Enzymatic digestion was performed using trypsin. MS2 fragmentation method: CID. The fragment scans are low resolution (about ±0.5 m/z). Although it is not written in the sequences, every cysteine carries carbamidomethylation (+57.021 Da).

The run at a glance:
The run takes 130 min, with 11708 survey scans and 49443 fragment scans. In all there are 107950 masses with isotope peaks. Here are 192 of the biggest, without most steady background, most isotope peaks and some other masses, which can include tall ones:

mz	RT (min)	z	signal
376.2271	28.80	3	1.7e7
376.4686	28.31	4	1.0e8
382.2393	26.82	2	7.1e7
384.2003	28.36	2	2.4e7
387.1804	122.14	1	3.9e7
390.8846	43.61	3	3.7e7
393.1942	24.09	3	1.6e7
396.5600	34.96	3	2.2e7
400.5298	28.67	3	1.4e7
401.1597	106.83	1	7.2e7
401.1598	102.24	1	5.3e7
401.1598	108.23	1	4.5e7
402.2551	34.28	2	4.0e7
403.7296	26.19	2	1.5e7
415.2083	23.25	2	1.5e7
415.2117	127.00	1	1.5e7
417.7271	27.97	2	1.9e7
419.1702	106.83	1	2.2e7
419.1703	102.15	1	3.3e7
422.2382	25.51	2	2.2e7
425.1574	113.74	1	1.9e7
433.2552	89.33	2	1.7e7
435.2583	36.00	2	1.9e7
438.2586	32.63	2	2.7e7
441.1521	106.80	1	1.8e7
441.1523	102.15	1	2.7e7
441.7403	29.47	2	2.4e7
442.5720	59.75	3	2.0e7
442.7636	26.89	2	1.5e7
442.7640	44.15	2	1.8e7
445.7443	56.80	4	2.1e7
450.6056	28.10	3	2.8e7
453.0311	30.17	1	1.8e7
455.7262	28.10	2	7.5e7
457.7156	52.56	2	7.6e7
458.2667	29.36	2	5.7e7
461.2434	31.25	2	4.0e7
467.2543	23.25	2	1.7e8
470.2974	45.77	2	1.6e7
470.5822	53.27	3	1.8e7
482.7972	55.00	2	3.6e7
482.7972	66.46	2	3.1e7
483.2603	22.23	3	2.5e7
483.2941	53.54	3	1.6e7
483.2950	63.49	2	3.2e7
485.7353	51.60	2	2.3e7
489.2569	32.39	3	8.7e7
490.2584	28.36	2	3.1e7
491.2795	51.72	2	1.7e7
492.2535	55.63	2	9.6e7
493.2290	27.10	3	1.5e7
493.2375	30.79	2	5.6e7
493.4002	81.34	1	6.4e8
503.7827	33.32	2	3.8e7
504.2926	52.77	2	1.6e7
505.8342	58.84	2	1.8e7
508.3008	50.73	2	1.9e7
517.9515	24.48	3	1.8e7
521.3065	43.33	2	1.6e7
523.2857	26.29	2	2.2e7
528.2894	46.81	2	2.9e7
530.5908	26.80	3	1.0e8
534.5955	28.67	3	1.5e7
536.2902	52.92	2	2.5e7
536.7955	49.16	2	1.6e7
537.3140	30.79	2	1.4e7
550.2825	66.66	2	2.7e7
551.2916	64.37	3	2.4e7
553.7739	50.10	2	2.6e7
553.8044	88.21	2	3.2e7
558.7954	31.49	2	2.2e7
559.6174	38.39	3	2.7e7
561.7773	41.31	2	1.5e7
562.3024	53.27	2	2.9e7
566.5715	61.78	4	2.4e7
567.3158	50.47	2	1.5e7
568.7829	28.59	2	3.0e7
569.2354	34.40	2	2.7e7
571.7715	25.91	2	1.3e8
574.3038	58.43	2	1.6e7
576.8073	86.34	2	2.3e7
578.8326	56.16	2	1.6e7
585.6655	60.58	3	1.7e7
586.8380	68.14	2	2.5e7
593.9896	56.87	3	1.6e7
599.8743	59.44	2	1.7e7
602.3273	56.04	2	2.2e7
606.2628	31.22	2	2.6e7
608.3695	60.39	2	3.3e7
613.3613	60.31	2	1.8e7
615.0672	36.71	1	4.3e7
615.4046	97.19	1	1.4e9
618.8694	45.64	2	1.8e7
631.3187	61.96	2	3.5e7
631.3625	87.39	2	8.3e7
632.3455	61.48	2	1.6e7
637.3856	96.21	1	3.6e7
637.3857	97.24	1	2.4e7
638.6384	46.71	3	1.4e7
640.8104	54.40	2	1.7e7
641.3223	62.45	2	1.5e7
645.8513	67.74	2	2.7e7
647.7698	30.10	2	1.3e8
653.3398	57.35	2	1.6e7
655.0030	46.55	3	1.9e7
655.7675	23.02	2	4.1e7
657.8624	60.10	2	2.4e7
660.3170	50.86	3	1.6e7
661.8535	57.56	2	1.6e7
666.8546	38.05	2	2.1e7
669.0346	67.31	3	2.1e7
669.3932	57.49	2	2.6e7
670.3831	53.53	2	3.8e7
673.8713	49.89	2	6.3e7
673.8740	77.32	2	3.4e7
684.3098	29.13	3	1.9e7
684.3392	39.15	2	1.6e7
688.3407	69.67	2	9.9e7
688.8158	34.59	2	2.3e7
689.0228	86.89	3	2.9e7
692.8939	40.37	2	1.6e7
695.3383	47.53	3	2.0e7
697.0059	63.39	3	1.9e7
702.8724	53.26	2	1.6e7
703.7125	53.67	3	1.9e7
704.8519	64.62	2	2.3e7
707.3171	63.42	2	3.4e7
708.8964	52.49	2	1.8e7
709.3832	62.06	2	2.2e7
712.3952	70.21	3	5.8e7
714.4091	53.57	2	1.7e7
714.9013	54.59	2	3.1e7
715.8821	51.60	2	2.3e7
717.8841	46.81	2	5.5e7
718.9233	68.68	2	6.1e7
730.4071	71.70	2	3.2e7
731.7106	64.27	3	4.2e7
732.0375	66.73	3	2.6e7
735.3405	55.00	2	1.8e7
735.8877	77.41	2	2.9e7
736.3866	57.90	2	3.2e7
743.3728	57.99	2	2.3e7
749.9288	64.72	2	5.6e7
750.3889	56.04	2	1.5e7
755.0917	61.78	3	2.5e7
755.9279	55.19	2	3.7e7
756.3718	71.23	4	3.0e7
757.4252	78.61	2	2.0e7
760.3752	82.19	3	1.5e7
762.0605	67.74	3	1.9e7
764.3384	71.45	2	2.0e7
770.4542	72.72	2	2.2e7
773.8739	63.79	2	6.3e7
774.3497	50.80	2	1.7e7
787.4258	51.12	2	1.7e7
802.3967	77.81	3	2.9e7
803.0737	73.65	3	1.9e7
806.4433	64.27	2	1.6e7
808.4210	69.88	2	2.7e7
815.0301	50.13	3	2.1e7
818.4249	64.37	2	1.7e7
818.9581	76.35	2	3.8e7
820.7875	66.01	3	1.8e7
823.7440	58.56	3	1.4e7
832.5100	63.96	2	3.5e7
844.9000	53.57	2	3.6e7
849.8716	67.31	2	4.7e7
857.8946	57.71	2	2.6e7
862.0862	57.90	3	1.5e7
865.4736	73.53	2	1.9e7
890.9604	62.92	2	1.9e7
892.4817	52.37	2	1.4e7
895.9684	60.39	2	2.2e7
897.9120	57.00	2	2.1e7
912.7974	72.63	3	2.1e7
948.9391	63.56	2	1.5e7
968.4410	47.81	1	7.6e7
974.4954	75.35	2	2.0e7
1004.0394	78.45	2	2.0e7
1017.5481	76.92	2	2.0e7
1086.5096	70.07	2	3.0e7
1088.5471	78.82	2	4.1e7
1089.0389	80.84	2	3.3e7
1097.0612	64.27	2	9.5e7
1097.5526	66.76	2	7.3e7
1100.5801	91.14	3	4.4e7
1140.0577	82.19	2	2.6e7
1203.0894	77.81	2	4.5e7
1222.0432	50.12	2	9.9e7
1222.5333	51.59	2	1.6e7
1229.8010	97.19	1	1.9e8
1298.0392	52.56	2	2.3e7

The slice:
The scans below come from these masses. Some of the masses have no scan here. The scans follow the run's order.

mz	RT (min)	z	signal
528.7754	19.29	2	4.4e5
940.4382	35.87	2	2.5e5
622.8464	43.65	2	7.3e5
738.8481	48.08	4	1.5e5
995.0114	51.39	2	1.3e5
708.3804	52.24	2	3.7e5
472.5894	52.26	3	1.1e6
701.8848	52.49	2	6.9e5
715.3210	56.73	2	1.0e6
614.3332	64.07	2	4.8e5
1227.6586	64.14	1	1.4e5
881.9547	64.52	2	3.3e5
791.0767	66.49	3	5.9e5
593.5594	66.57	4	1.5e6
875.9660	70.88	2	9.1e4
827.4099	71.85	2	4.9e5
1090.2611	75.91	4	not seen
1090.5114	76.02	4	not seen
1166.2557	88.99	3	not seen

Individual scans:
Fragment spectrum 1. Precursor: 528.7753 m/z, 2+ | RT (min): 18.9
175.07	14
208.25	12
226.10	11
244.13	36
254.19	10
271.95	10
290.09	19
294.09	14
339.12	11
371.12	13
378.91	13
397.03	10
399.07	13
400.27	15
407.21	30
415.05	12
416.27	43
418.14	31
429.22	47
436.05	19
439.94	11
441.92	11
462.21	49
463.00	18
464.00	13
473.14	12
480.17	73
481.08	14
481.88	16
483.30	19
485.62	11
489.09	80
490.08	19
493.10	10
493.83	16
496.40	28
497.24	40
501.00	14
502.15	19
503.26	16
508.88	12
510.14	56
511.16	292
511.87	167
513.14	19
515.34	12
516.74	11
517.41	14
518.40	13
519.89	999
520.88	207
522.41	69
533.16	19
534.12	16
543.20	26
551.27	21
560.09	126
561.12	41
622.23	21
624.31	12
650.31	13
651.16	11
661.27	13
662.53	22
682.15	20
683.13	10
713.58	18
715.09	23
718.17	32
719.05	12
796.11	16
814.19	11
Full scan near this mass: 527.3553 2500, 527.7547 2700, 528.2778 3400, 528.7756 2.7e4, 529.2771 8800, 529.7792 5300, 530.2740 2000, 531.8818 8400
Peak labels: {"416.27": "y8++", "418.14": "y3", "480.17": "b5-NH3", "481.08": "b5-NH3 iso1", "489.09": "y4", "490.08": "y4 iso1", "497.24": "b5", "519.89": "precursor-H2O++", "543.20": "y5-NH3", "551.27": "b6-NH3", "560.09": "y5", "561.12": "y5 iso1", "622.23": "b7-NH3", "718.17": "y7", "719.05": "y7 iso1"}
Call: QPLGTAAQDR
Conf.: very strong, 99%

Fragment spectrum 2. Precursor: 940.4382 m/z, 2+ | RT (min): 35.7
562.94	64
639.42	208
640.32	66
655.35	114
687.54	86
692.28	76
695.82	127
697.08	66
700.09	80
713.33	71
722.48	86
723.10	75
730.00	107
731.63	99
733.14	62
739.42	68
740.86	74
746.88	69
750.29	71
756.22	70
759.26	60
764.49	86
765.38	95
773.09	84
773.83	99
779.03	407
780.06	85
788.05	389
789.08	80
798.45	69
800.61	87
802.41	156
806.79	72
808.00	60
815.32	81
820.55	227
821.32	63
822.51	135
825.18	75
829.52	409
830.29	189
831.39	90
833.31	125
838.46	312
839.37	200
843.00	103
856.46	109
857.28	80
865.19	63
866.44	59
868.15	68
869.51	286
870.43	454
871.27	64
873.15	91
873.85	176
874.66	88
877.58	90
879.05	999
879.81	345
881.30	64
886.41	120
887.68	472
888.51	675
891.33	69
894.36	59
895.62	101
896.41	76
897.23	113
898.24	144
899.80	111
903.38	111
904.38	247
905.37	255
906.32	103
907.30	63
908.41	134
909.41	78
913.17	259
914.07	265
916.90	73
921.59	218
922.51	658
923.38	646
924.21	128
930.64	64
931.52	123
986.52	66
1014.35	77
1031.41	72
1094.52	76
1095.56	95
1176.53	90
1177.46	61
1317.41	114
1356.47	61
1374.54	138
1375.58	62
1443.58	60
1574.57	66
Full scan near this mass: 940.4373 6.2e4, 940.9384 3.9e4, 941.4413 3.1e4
Peak labels: {"722.48": "y15++", "788.05": "b15++", "802.41": "y16++", "838.46": "b16++", "866.44": "y9", "869.51": "b7-NH3", "886.41": "b7", "931.52": "precursor-H2O++", "986.52": "a9", "1014.35": "b9", "1317.41": "b12", "1374.54": "b13", "1375.58": "b13 iso1", "1443.58": "y15", "1574.57": "b15"}
Call: IYCSPHQGAGM[+15.9949]VGTVTVS
Conf.: strong, 95%

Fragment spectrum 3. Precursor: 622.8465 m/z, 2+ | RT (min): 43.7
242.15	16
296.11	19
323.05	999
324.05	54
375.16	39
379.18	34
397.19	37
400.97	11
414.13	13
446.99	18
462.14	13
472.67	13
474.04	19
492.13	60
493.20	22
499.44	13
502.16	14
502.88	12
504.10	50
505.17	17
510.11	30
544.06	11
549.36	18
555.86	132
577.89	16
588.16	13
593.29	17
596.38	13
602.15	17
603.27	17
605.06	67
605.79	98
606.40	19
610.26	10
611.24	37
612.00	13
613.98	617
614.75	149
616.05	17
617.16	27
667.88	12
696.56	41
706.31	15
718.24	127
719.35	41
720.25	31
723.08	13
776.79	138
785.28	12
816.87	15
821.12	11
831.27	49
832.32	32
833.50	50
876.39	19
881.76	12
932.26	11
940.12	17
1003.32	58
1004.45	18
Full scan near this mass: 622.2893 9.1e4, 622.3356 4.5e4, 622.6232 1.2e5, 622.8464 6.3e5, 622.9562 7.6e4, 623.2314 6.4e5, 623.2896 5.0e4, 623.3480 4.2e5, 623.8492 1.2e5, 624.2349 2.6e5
Peak labels: {"375.16": "y3", "397.19": "b4-NH3", "504.10": "y4", "505.17": "y4 iso1", "510.11": "b5-NH3", "611.24": "b6-NH3", "613.98": "precursor-H2O++", "617.16": "y5", "718.24": "y6", "719.35": "y6 iso1", "831.27": "y7", "832.32": "y7 iso1", "1003.32": "y9", "1004.45": "y9 iso1"}
Call: QIATLTLEEAR
Conf.: very strong, 99%

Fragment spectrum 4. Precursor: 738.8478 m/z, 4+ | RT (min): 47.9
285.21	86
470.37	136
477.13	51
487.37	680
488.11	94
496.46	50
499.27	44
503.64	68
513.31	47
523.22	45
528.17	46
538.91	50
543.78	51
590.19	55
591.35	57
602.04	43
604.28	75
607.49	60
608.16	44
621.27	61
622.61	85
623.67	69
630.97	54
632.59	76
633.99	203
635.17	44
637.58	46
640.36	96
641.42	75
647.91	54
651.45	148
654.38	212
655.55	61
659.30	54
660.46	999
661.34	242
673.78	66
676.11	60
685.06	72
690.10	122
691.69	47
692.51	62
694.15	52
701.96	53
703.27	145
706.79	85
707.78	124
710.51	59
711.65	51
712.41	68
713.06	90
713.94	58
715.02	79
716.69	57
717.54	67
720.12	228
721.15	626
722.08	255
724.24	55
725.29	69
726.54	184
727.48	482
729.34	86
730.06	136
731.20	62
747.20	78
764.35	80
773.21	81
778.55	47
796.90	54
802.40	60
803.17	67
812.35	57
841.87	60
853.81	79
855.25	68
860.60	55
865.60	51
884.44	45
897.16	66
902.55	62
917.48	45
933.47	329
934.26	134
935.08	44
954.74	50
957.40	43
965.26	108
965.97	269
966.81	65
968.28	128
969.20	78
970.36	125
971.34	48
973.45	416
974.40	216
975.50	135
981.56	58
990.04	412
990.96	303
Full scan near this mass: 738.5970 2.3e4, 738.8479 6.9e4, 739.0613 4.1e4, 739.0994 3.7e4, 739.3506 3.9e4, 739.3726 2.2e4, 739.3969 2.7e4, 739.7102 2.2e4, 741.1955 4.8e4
Peak labels: {"487.37": "y9++", "622.61": "b17+++", "633.99": "y6", "635.17": "y6 iso1", "660.46": "b18+++", "703.27": "b6", "729.34": "y7-H2O", "747.20": "y7", "933.47": "b17++", "973.45": "y9", "974.40": "y9 iso1", "990.04": "b18++"}
Call: EAHHVENSSQSDFPEGNLPEISTAEVK at M+1
Conf.: strong, 90%

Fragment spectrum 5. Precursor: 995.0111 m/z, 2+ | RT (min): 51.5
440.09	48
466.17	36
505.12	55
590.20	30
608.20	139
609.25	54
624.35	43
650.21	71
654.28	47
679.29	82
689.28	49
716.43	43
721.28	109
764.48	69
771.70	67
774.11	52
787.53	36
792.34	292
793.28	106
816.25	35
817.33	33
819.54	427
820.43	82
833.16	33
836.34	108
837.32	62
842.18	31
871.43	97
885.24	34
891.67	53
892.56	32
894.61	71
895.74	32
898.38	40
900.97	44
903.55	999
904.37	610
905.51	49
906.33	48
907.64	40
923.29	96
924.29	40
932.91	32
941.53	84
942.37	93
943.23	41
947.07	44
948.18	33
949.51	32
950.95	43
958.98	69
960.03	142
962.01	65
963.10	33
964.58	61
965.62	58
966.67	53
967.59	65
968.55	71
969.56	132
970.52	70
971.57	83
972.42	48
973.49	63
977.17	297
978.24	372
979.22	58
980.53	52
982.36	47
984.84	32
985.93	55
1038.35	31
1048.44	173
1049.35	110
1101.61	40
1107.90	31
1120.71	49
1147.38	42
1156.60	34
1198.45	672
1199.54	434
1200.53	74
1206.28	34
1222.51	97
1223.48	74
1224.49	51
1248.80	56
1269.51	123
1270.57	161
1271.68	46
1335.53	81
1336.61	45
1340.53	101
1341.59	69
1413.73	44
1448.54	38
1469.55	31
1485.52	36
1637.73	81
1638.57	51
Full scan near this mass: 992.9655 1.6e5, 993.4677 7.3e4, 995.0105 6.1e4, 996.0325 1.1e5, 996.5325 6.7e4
Peak labels: {"505.12": "y4", "654.28": "b6", "689.28": "y6", "923.29": "b9-H2O", "924.29": "b9-H2O iso1", "941.53": "b9", "973.49": "y9-H2O", "980.53": "b10-H2O", "1048.44": "y10", "1049.35": "y10 iso1", "1147.38": "y11", "1335.53": "y13", "1336.61": "y13 iso1", "1413.73": "b14", "1448.54": "y14"}
Call: QVDVVISTVGSSQLADQDK
Conf.: strong, 90%

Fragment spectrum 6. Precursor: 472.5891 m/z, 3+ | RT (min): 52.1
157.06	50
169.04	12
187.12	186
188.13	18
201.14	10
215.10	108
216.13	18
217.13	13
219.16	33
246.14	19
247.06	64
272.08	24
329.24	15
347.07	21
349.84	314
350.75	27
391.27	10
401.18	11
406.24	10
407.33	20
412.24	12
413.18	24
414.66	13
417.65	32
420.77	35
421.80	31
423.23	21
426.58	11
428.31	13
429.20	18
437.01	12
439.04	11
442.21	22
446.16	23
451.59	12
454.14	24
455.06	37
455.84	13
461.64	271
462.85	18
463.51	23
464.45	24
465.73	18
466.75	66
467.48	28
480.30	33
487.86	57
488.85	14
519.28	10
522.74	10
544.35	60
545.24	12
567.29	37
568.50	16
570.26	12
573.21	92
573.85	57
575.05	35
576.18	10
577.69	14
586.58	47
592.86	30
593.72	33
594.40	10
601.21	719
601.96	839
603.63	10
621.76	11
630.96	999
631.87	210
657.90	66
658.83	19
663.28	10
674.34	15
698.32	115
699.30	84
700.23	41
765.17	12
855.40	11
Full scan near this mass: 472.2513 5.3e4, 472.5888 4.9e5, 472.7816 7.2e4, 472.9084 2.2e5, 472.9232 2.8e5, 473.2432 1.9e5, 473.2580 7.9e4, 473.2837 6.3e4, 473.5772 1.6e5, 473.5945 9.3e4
Peak labels: {"187.12": "a2", "215.10": "b2", "347.07": "y3", "442.21": "b4", "487.86": "y8++", "544.35": "y9++", "601.21": "y10++", "657.90": "y11++"}
Call: TLNLYHVLDAEK
Conf.: strong, 95%

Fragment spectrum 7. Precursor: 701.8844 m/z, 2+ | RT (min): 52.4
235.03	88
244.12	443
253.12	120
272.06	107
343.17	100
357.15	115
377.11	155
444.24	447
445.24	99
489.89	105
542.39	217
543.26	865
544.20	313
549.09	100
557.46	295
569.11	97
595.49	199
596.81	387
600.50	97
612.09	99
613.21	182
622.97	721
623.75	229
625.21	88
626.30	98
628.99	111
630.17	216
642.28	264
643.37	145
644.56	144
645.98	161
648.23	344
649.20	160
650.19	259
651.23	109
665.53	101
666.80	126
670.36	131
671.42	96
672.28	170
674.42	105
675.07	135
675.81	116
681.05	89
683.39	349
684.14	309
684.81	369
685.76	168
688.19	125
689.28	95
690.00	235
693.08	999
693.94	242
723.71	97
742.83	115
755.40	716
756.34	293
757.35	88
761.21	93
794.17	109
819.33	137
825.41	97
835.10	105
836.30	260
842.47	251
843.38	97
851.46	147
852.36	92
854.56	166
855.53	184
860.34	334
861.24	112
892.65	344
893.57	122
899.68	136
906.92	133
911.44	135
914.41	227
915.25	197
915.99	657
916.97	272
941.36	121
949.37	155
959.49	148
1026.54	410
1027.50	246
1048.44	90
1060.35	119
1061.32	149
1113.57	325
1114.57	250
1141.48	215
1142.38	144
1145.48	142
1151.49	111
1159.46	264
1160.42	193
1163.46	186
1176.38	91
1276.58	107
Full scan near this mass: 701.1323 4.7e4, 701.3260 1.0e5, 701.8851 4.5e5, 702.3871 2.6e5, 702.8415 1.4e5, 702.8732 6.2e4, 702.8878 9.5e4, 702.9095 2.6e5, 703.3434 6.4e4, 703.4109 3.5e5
Peak labels: {"244.12": "y2", "272.06": "b3-H2O", "343.17": "y3", "377.11": "b4", "444.24": "y4", "445.24": "y4 iso1", "543.26": "y5", "544.20": "y5 iso1", "549.09": "b6", "557.46": "y11++", "622.97": "y12++", "630.17": "b7-H2O", "642.28": "y6", "643.37": "y6 iso1", "648.23": "b7", "649.20": "b7 iso1", "693.08": "precursor-H2O++", "755.40": "y7", "756.34": "y7 iso1", "761.21": "b8", "854.56": "y8", "860.34": "b9", "861.24": "b9 iso1", "911.44": "y9", "941.36": "b10-H2O", "959.49": "b10", "1026.54": "y10", "1027.50": "y10 iso1", "1113.57": "y11", "1114.57": "y11 iso1", "1141.48": "b12-H2O", "1142.38": "b12-H2O iso1", "1159.46": "b12", "1160.42": "b12 iso1"}
Call: ASMSN[+0.9840]GVLVVTVPK
Conf.: very strong, 99%

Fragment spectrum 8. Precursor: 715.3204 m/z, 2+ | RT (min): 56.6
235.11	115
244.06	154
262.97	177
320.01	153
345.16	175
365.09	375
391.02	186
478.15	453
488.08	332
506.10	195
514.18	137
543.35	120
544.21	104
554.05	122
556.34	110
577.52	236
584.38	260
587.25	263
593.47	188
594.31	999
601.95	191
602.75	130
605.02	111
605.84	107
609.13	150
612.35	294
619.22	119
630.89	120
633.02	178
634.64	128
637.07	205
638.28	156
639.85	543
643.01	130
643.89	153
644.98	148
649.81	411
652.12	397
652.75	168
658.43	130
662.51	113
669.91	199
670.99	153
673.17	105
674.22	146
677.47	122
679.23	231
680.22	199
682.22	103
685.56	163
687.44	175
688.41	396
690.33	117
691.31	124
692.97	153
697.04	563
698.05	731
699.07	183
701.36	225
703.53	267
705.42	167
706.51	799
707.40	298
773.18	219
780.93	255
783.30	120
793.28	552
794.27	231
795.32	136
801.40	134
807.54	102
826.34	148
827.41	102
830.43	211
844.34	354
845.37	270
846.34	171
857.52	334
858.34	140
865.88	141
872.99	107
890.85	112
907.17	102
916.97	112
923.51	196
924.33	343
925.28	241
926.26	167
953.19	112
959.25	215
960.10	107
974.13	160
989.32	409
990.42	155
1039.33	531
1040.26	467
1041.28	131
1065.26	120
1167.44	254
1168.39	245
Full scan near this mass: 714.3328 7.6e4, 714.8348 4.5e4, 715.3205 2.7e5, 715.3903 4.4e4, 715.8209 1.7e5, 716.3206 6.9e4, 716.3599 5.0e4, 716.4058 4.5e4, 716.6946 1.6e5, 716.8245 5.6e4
Peak labels: {"262.97": "b2", "320.01": "b3", "365.09": "y3", "391.02": "b4", "478.15": "y4", "488.08": "b5-H2O", "506.10": "b5", "637.07": "b6", "706.51": "precursor-H2O++", "793.28": "y7", "794.27": "y7 iso1", "924.33": "y8", "925.28": "y8 iso1", "1039.33": "y9", "1065.26": "b10", "1167.44": "y11"}
Call: FDGADMSEVIMSK
Conf.: very strong, 99%

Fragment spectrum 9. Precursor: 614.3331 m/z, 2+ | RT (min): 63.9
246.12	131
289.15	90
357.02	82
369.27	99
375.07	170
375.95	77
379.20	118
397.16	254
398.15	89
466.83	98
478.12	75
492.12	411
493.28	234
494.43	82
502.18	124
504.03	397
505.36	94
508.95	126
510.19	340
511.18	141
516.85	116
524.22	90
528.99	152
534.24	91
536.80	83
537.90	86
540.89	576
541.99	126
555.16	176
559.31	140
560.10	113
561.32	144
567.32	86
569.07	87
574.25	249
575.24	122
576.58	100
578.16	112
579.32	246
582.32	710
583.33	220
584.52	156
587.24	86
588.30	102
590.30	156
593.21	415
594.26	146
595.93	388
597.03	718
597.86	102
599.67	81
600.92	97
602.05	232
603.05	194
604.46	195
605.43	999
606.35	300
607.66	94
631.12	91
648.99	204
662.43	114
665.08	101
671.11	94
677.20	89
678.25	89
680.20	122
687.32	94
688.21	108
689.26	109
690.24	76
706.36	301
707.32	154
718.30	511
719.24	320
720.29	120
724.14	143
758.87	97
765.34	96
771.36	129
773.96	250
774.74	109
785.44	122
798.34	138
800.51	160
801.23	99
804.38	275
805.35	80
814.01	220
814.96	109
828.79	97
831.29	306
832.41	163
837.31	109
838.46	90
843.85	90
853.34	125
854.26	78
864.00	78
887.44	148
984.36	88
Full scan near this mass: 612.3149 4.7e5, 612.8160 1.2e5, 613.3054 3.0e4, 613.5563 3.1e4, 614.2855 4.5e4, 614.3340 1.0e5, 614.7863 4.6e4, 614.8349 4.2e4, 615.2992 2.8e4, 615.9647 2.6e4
Against scan 3, the neutral mass is about 17.03 Da lighter. Shared peaks include that scan's y3, y4, y6 and y7.
Peak labels: {"246.12": "y2", "375.07": "y3", "379.20": "b4-H2O", "397.16": "b4", "398.15": "b4 iso1", "504.03": "y4", "510.19": "b5", "511.18": "b5 iso1", "593.21": "b6-H2O", "605.43": "precursor-H2O++", "706.36": "b7-H2O", "718.30": "y6", "831.29": "y7", "832.41": "y7 iso1", "853.34": "b8", "854.26": "b8 iso1"}
Call: [-17.0265]-QIATLTLEEAR
Conf.: very strong, 98%

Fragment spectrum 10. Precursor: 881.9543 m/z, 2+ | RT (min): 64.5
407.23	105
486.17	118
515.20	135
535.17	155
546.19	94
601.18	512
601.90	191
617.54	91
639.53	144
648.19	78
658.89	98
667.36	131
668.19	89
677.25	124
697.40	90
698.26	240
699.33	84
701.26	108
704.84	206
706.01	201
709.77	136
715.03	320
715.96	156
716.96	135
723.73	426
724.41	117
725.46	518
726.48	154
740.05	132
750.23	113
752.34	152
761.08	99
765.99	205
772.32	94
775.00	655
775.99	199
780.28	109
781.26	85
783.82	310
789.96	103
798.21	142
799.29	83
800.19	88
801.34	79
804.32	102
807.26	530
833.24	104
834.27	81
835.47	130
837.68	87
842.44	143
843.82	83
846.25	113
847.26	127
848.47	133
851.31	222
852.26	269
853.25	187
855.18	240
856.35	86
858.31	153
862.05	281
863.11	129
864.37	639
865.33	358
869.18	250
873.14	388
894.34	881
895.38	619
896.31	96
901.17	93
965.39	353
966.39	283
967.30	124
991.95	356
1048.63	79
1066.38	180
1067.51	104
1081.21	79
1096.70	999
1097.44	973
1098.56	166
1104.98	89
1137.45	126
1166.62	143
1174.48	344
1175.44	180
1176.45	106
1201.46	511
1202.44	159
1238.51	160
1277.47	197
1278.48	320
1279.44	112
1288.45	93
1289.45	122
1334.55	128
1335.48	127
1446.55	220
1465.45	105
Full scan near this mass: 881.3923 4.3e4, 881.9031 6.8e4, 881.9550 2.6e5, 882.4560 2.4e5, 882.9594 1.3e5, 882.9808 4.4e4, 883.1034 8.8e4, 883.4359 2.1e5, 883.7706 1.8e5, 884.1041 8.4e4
Peak labels: {"407.23": "y3", "486.17": "b5", "535.17": "y4", "698.26": "y5", "699.33": "y5 iso1", "725.46": "y13++", "775.00": "y14++", "780.28": "y6-NH3 or b8-H2O", "798.21": "b8", "799.29": "b8 iso1", "851.31": "b9-H2O", "852.26": "b9-NH3", "853.25": "b9-NH3 iso1", "869.18": "b9", "873.14": "precursor-H2O++", "894.34": "y7", "895.38": "y7 iso1", "965.39": "y8", "1048.63": "y9-H2O", "1066.38": "y9", "1067.51": "y9 iso1", "1277.47": "y11", "1334.55": "y12", "1335.48": "y12 iso1"}
Call: VDVN[+0.9840]GPNTAPVYQFLK
Conf.: strong, 90%
Lower-ranked matches: VDVNGPN[+0.9840]TAPVYQFLK (very weak, 5%)

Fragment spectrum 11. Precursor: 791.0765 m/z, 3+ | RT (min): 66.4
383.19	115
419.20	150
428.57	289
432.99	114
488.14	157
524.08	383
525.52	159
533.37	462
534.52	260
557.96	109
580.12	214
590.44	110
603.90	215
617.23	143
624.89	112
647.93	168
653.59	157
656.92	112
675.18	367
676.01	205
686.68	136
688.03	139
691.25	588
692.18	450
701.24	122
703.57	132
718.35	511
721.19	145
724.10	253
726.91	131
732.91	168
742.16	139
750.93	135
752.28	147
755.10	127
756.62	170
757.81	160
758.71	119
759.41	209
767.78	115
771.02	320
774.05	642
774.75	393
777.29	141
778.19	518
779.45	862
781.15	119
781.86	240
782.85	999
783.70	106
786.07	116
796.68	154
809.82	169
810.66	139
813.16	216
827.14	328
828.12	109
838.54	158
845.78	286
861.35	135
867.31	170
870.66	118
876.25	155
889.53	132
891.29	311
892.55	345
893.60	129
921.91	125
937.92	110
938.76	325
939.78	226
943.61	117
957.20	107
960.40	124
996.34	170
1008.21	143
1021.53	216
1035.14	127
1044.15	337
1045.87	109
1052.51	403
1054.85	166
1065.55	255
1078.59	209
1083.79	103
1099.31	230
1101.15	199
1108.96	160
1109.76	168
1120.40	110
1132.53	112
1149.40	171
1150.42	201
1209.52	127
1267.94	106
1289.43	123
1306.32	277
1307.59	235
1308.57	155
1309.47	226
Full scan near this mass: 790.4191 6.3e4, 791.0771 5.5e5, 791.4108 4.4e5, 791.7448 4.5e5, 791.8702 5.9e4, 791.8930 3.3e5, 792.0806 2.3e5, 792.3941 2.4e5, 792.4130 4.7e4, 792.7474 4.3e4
Peak labels: {"533.37": "y9++", "617.23": "y5", "691.25": "y12++", "718.35": "y6", "809.82": "y14++", "827.14": "b15++", "938.76": "y16++", "1052.51": "y18++", "1065.55": "y9", "1099.31": "b20++", "1108.96": "y19++"}
Call: GPLNNWATHLSDPLHTTILDR
Conf.: very strong, 99%

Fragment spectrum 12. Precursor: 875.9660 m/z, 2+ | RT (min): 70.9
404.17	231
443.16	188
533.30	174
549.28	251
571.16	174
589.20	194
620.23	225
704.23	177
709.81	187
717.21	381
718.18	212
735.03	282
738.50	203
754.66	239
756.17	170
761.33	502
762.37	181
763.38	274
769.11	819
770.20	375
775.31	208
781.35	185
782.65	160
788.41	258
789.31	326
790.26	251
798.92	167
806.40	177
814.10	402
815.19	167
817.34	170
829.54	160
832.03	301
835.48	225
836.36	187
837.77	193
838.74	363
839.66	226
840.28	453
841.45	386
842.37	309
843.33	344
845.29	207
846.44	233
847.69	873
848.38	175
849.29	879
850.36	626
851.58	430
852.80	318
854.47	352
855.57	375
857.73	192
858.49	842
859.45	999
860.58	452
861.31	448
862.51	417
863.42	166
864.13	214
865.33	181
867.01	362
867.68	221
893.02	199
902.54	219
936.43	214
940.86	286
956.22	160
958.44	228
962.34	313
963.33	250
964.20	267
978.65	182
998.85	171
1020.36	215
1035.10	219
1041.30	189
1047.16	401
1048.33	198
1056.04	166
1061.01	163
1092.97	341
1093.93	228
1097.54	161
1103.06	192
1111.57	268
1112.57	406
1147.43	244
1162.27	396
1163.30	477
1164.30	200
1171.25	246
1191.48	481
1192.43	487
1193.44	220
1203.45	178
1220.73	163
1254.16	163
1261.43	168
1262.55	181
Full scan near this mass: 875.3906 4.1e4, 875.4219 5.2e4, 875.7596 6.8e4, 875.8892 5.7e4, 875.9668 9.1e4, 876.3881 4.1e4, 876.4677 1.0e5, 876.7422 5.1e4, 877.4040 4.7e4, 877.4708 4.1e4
Peak labels: {"443.16": "b4-H2O", "533.30": "y5", "620.23": "y6", "789.31": "b7", "849.29": "y8", "867.01": "precursor-H2O++", "902.54": "b8", "962.34": "y9", "1191.48": "y11"}
Call: LISFVTQLNDSLTDGK
Conf.: strong, 90%

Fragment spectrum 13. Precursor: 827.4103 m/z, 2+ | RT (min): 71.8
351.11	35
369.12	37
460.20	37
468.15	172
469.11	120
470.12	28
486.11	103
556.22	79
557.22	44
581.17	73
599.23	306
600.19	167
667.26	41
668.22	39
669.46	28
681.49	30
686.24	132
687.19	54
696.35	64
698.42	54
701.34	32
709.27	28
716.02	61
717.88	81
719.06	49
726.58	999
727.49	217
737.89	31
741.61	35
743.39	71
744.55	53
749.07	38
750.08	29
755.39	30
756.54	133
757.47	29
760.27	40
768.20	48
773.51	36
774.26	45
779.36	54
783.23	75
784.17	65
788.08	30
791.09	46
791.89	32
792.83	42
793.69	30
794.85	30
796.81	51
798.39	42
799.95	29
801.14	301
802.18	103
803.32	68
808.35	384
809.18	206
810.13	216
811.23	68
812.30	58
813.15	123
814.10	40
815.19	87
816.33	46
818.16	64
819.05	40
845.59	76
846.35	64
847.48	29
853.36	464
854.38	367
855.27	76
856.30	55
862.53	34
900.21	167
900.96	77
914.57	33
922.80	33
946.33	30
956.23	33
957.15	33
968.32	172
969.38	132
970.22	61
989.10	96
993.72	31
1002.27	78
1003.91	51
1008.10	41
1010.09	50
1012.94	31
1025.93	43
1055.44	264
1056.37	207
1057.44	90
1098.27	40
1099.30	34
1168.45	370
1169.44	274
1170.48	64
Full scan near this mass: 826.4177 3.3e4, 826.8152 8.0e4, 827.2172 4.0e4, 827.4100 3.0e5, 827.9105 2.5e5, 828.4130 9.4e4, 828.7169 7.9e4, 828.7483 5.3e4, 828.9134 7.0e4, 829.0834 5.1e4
Peak labels: {"369.12": "b4-H2O", "468.15": "b5-H2O", "486.11": "b5", "556.22": "y4", "581.17": "b6-H2O", "599.23": "b6", "686.24": "b7", "687.19": "b7 iso1", "726.58": "y13++", "783.23": "b8-H2O", "801.14": "b8", "802.18": "b8 iso1", "853.36": "y7", "968.32": "y8", "969.38": "y8 iso1", "1055.44": "y9", "1056.37": "y9 iso1", "1168.45": "y10", "1169.44": "y10 iso1"}
Call: SDPSVLSDPSLSFFR
Conf.: very strong, 99%

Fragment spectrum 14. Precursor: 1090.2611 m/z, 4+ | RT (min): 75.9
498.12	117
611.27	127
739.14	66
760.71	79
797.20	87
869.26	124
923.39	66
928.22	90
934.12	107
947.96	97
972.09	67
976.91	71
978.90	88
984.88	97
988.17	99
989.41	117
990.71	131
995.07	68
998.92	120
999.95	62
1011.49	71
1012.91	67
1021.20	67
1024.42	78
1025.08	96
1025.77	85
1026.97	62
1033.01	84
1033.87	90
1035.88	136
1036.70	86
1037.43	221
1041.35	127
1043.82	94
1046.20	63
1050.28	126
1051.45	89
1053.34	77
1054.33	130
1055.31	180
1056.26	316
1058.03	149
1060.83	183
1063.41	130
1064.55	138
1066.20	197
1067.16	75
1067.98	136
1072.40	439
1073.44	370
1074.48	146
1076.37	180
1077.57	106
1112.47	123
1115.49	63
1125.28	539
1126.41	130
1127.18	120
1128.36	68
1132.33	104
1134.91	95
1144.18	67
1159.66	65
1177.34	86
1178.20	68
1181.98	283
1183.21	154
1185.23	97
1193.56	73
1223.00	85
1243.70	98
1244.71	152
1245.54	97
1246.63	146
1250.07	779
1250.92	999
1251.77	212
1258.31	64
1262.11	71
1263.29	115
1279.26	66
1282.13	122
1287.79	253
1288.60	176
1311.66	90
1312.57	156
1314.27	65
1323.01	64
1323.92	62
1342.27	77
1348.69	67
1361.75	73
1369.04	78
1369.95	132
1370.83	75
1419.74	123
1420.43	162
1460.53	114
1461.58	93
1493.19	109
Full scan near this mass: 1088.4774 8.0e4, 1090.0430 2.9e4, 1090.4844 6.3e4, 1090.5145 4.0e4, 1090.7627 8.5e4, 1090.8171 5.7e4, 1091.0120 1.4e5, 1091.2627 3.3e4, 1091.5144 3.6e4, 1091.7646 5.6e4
Peak labels: {"498.12": "b5", "611.27": "b6", "998.92": "b18++", "1125.28": "y18++", "1181.98": "y19++", "1250.07": "y31+++", "1287.79": "y32+++", "1311.66": "y21++", "1369.04": "y22++", "1419.74": "y23++"}
Call: ALEAILPQKPSMQLTDMELDECEETTLHDVNIEEEMR
Conf.: very strong, 98%

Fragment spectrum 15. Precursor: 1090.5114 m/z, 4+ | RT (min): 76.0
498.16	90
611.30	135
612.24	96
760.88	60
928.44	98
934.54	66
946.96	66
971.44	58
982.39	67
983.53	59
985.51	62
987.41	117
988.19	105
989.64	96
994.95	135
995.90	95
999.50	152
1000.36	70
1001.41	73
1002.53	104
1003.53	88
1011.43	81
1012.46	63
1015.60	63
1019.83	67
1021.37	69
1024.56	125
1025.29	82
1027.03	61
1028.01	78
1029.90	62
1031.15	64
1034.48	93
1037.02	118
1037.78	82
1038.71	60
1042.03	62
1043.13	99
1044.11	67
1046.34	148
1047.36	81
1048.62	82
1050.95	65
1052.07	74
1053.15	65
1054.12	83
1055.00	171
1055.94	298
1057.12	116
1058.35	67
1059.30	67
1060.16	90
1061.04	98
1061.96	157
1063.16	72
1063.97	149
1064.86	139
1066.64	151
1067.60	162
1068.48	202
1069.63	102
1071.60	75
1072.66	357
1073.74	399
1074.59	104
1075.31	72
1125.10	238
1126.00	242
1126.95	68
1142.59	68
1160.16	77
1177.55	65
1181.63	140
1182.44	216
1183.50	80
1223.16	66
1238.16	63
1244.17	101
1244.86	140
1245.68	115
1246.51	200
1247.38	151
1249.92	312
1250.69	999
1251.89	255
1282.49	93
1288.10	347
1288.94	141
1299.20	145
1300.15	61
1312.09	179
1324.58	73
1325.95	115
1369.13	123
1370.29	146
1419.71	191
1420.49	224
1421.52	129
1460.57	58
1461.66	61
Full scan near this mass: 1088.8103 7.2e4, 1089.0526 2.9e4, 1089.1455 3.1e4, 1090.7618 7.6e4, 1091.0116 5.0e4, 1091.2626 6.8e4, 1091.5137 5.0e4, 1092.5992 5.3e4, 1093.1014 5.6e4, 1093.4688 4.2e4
Peak labels: {"498.16": "b5", "611.30": "b6", "934.54": "b17++", "999.50": "b18++", "1001.41": "y8-H2O", "1055.94": "b19++", "1067.60": "y17++", "1125.10": "y18++", "1177.55": "b21++", "1181.63": "y19++", "1246.51": "y20++", "1249.92": "y31+++", "1369.13": "y22++", "1419.71": "y23++"}
Call: ALEAILPQKPSMQLTDMELDECEETTLHDVNIEEEMR at M+1
Conf.: strong, 85%
Lower-ranked matches: anything else (very weak, 15%)

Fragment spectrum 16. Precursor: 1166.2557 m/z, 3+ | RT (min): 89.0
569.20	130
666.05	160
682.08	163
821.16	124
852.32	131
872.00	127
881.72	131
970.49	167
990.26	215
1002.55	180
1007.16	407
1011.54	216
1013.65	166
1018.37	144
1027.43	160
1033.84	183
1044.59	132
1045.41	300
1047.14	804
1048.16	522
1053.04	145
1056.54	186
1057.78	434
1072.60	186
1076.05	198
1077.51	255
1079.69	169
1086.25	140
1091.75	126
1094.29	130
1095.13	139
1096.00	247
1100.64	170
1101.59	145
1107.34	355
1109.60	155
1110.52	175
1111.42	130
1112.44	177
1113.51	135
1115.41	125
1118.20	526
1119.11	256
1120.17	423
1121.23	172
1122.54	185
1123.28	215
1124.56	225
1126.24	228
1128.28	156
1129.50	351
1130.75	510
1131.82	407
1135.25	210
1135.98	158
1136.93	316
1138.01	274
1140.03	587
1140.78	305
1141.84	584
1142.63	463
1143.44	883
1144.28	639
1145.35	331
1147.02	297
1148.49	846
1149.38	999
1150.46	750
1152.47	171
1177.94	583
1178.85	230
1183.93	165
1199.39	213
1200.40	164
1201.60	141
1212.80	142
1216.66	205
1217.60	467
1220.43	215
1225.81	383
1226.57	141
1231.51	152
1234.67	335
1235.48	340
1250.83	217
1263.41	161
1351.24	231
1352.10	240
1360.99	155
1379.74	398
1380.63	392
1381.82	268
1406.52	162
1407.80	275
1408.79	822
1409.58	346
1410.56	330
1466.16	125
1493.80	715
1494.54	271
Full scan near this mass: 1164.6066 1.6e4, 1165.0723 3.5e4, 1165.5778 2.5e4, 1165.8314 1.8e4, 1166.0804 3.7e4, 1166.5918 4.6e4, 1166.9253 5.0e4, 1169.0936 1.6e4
Peak labels: {"569.20": "b6", "821.16": "y8", "970.49": "y18++", "990.26": "b20++", "1100.64": "y20++", "1110.52": "b22++", "1149.38": "y21++", "1177.94": "y22++", "1225.81": "b24++", "1351.24": "y25++", "1379.74": "y26++"}
Call: DVIAIGIGGSFLGPLFVHNALQTEPEAAECASGR
Conf.: strong, 90%

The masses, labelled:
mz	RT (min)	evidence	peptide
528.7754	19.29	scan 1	QPLGTAAQDR
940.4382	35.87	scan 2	IYCSPHQGAGM[+15.9949]VGTVTVS
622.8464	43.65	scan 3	QIATLTLEEAR
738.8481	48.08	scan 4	EAHHVENSSQSDFPEGNLPEISTAEVK at M+1
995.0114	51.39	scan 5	QVDVVISTVGSSQLADQDK
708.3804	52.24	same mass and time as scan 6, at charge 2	TLNLYHVLDAEK
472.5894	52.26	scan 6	TLNLYHVLDAEK
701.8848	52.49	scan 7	ASMSN[+0.9840]GVLVVTVPK
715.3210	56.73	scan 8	FDGADMSEVIMSK
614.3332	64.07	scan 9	[-17.0265]-QIATLTLEEAR
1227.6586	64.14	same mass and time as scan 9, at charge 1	[-17.0265]-QIATLTLEEAR
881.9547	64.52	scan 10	VDVN[+0.9840]GPNTAPVYQFLK (site uncertain)
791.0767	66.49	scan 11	GPLNNWATHLSDPLHTTILDR
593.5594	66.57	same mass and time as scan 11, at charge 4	GPLNNWATHLSDPLHTTILDR
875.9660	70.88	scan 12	LISFVTQLNDSLTDGK
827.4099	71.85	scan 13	SDPSVLSDPSLSFFR
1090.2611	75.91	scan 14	ALEAILPQKPSMQLTDMELDECEETTLHDVNIEEEMR
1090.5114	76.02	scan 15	ALEAILPQKPSMQLTDMELDECEETTLHDVNIEEEMR at M+1
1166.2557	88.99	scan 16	DVIAIGIGGSFLGPLFVHNALQTEPEAAECASGR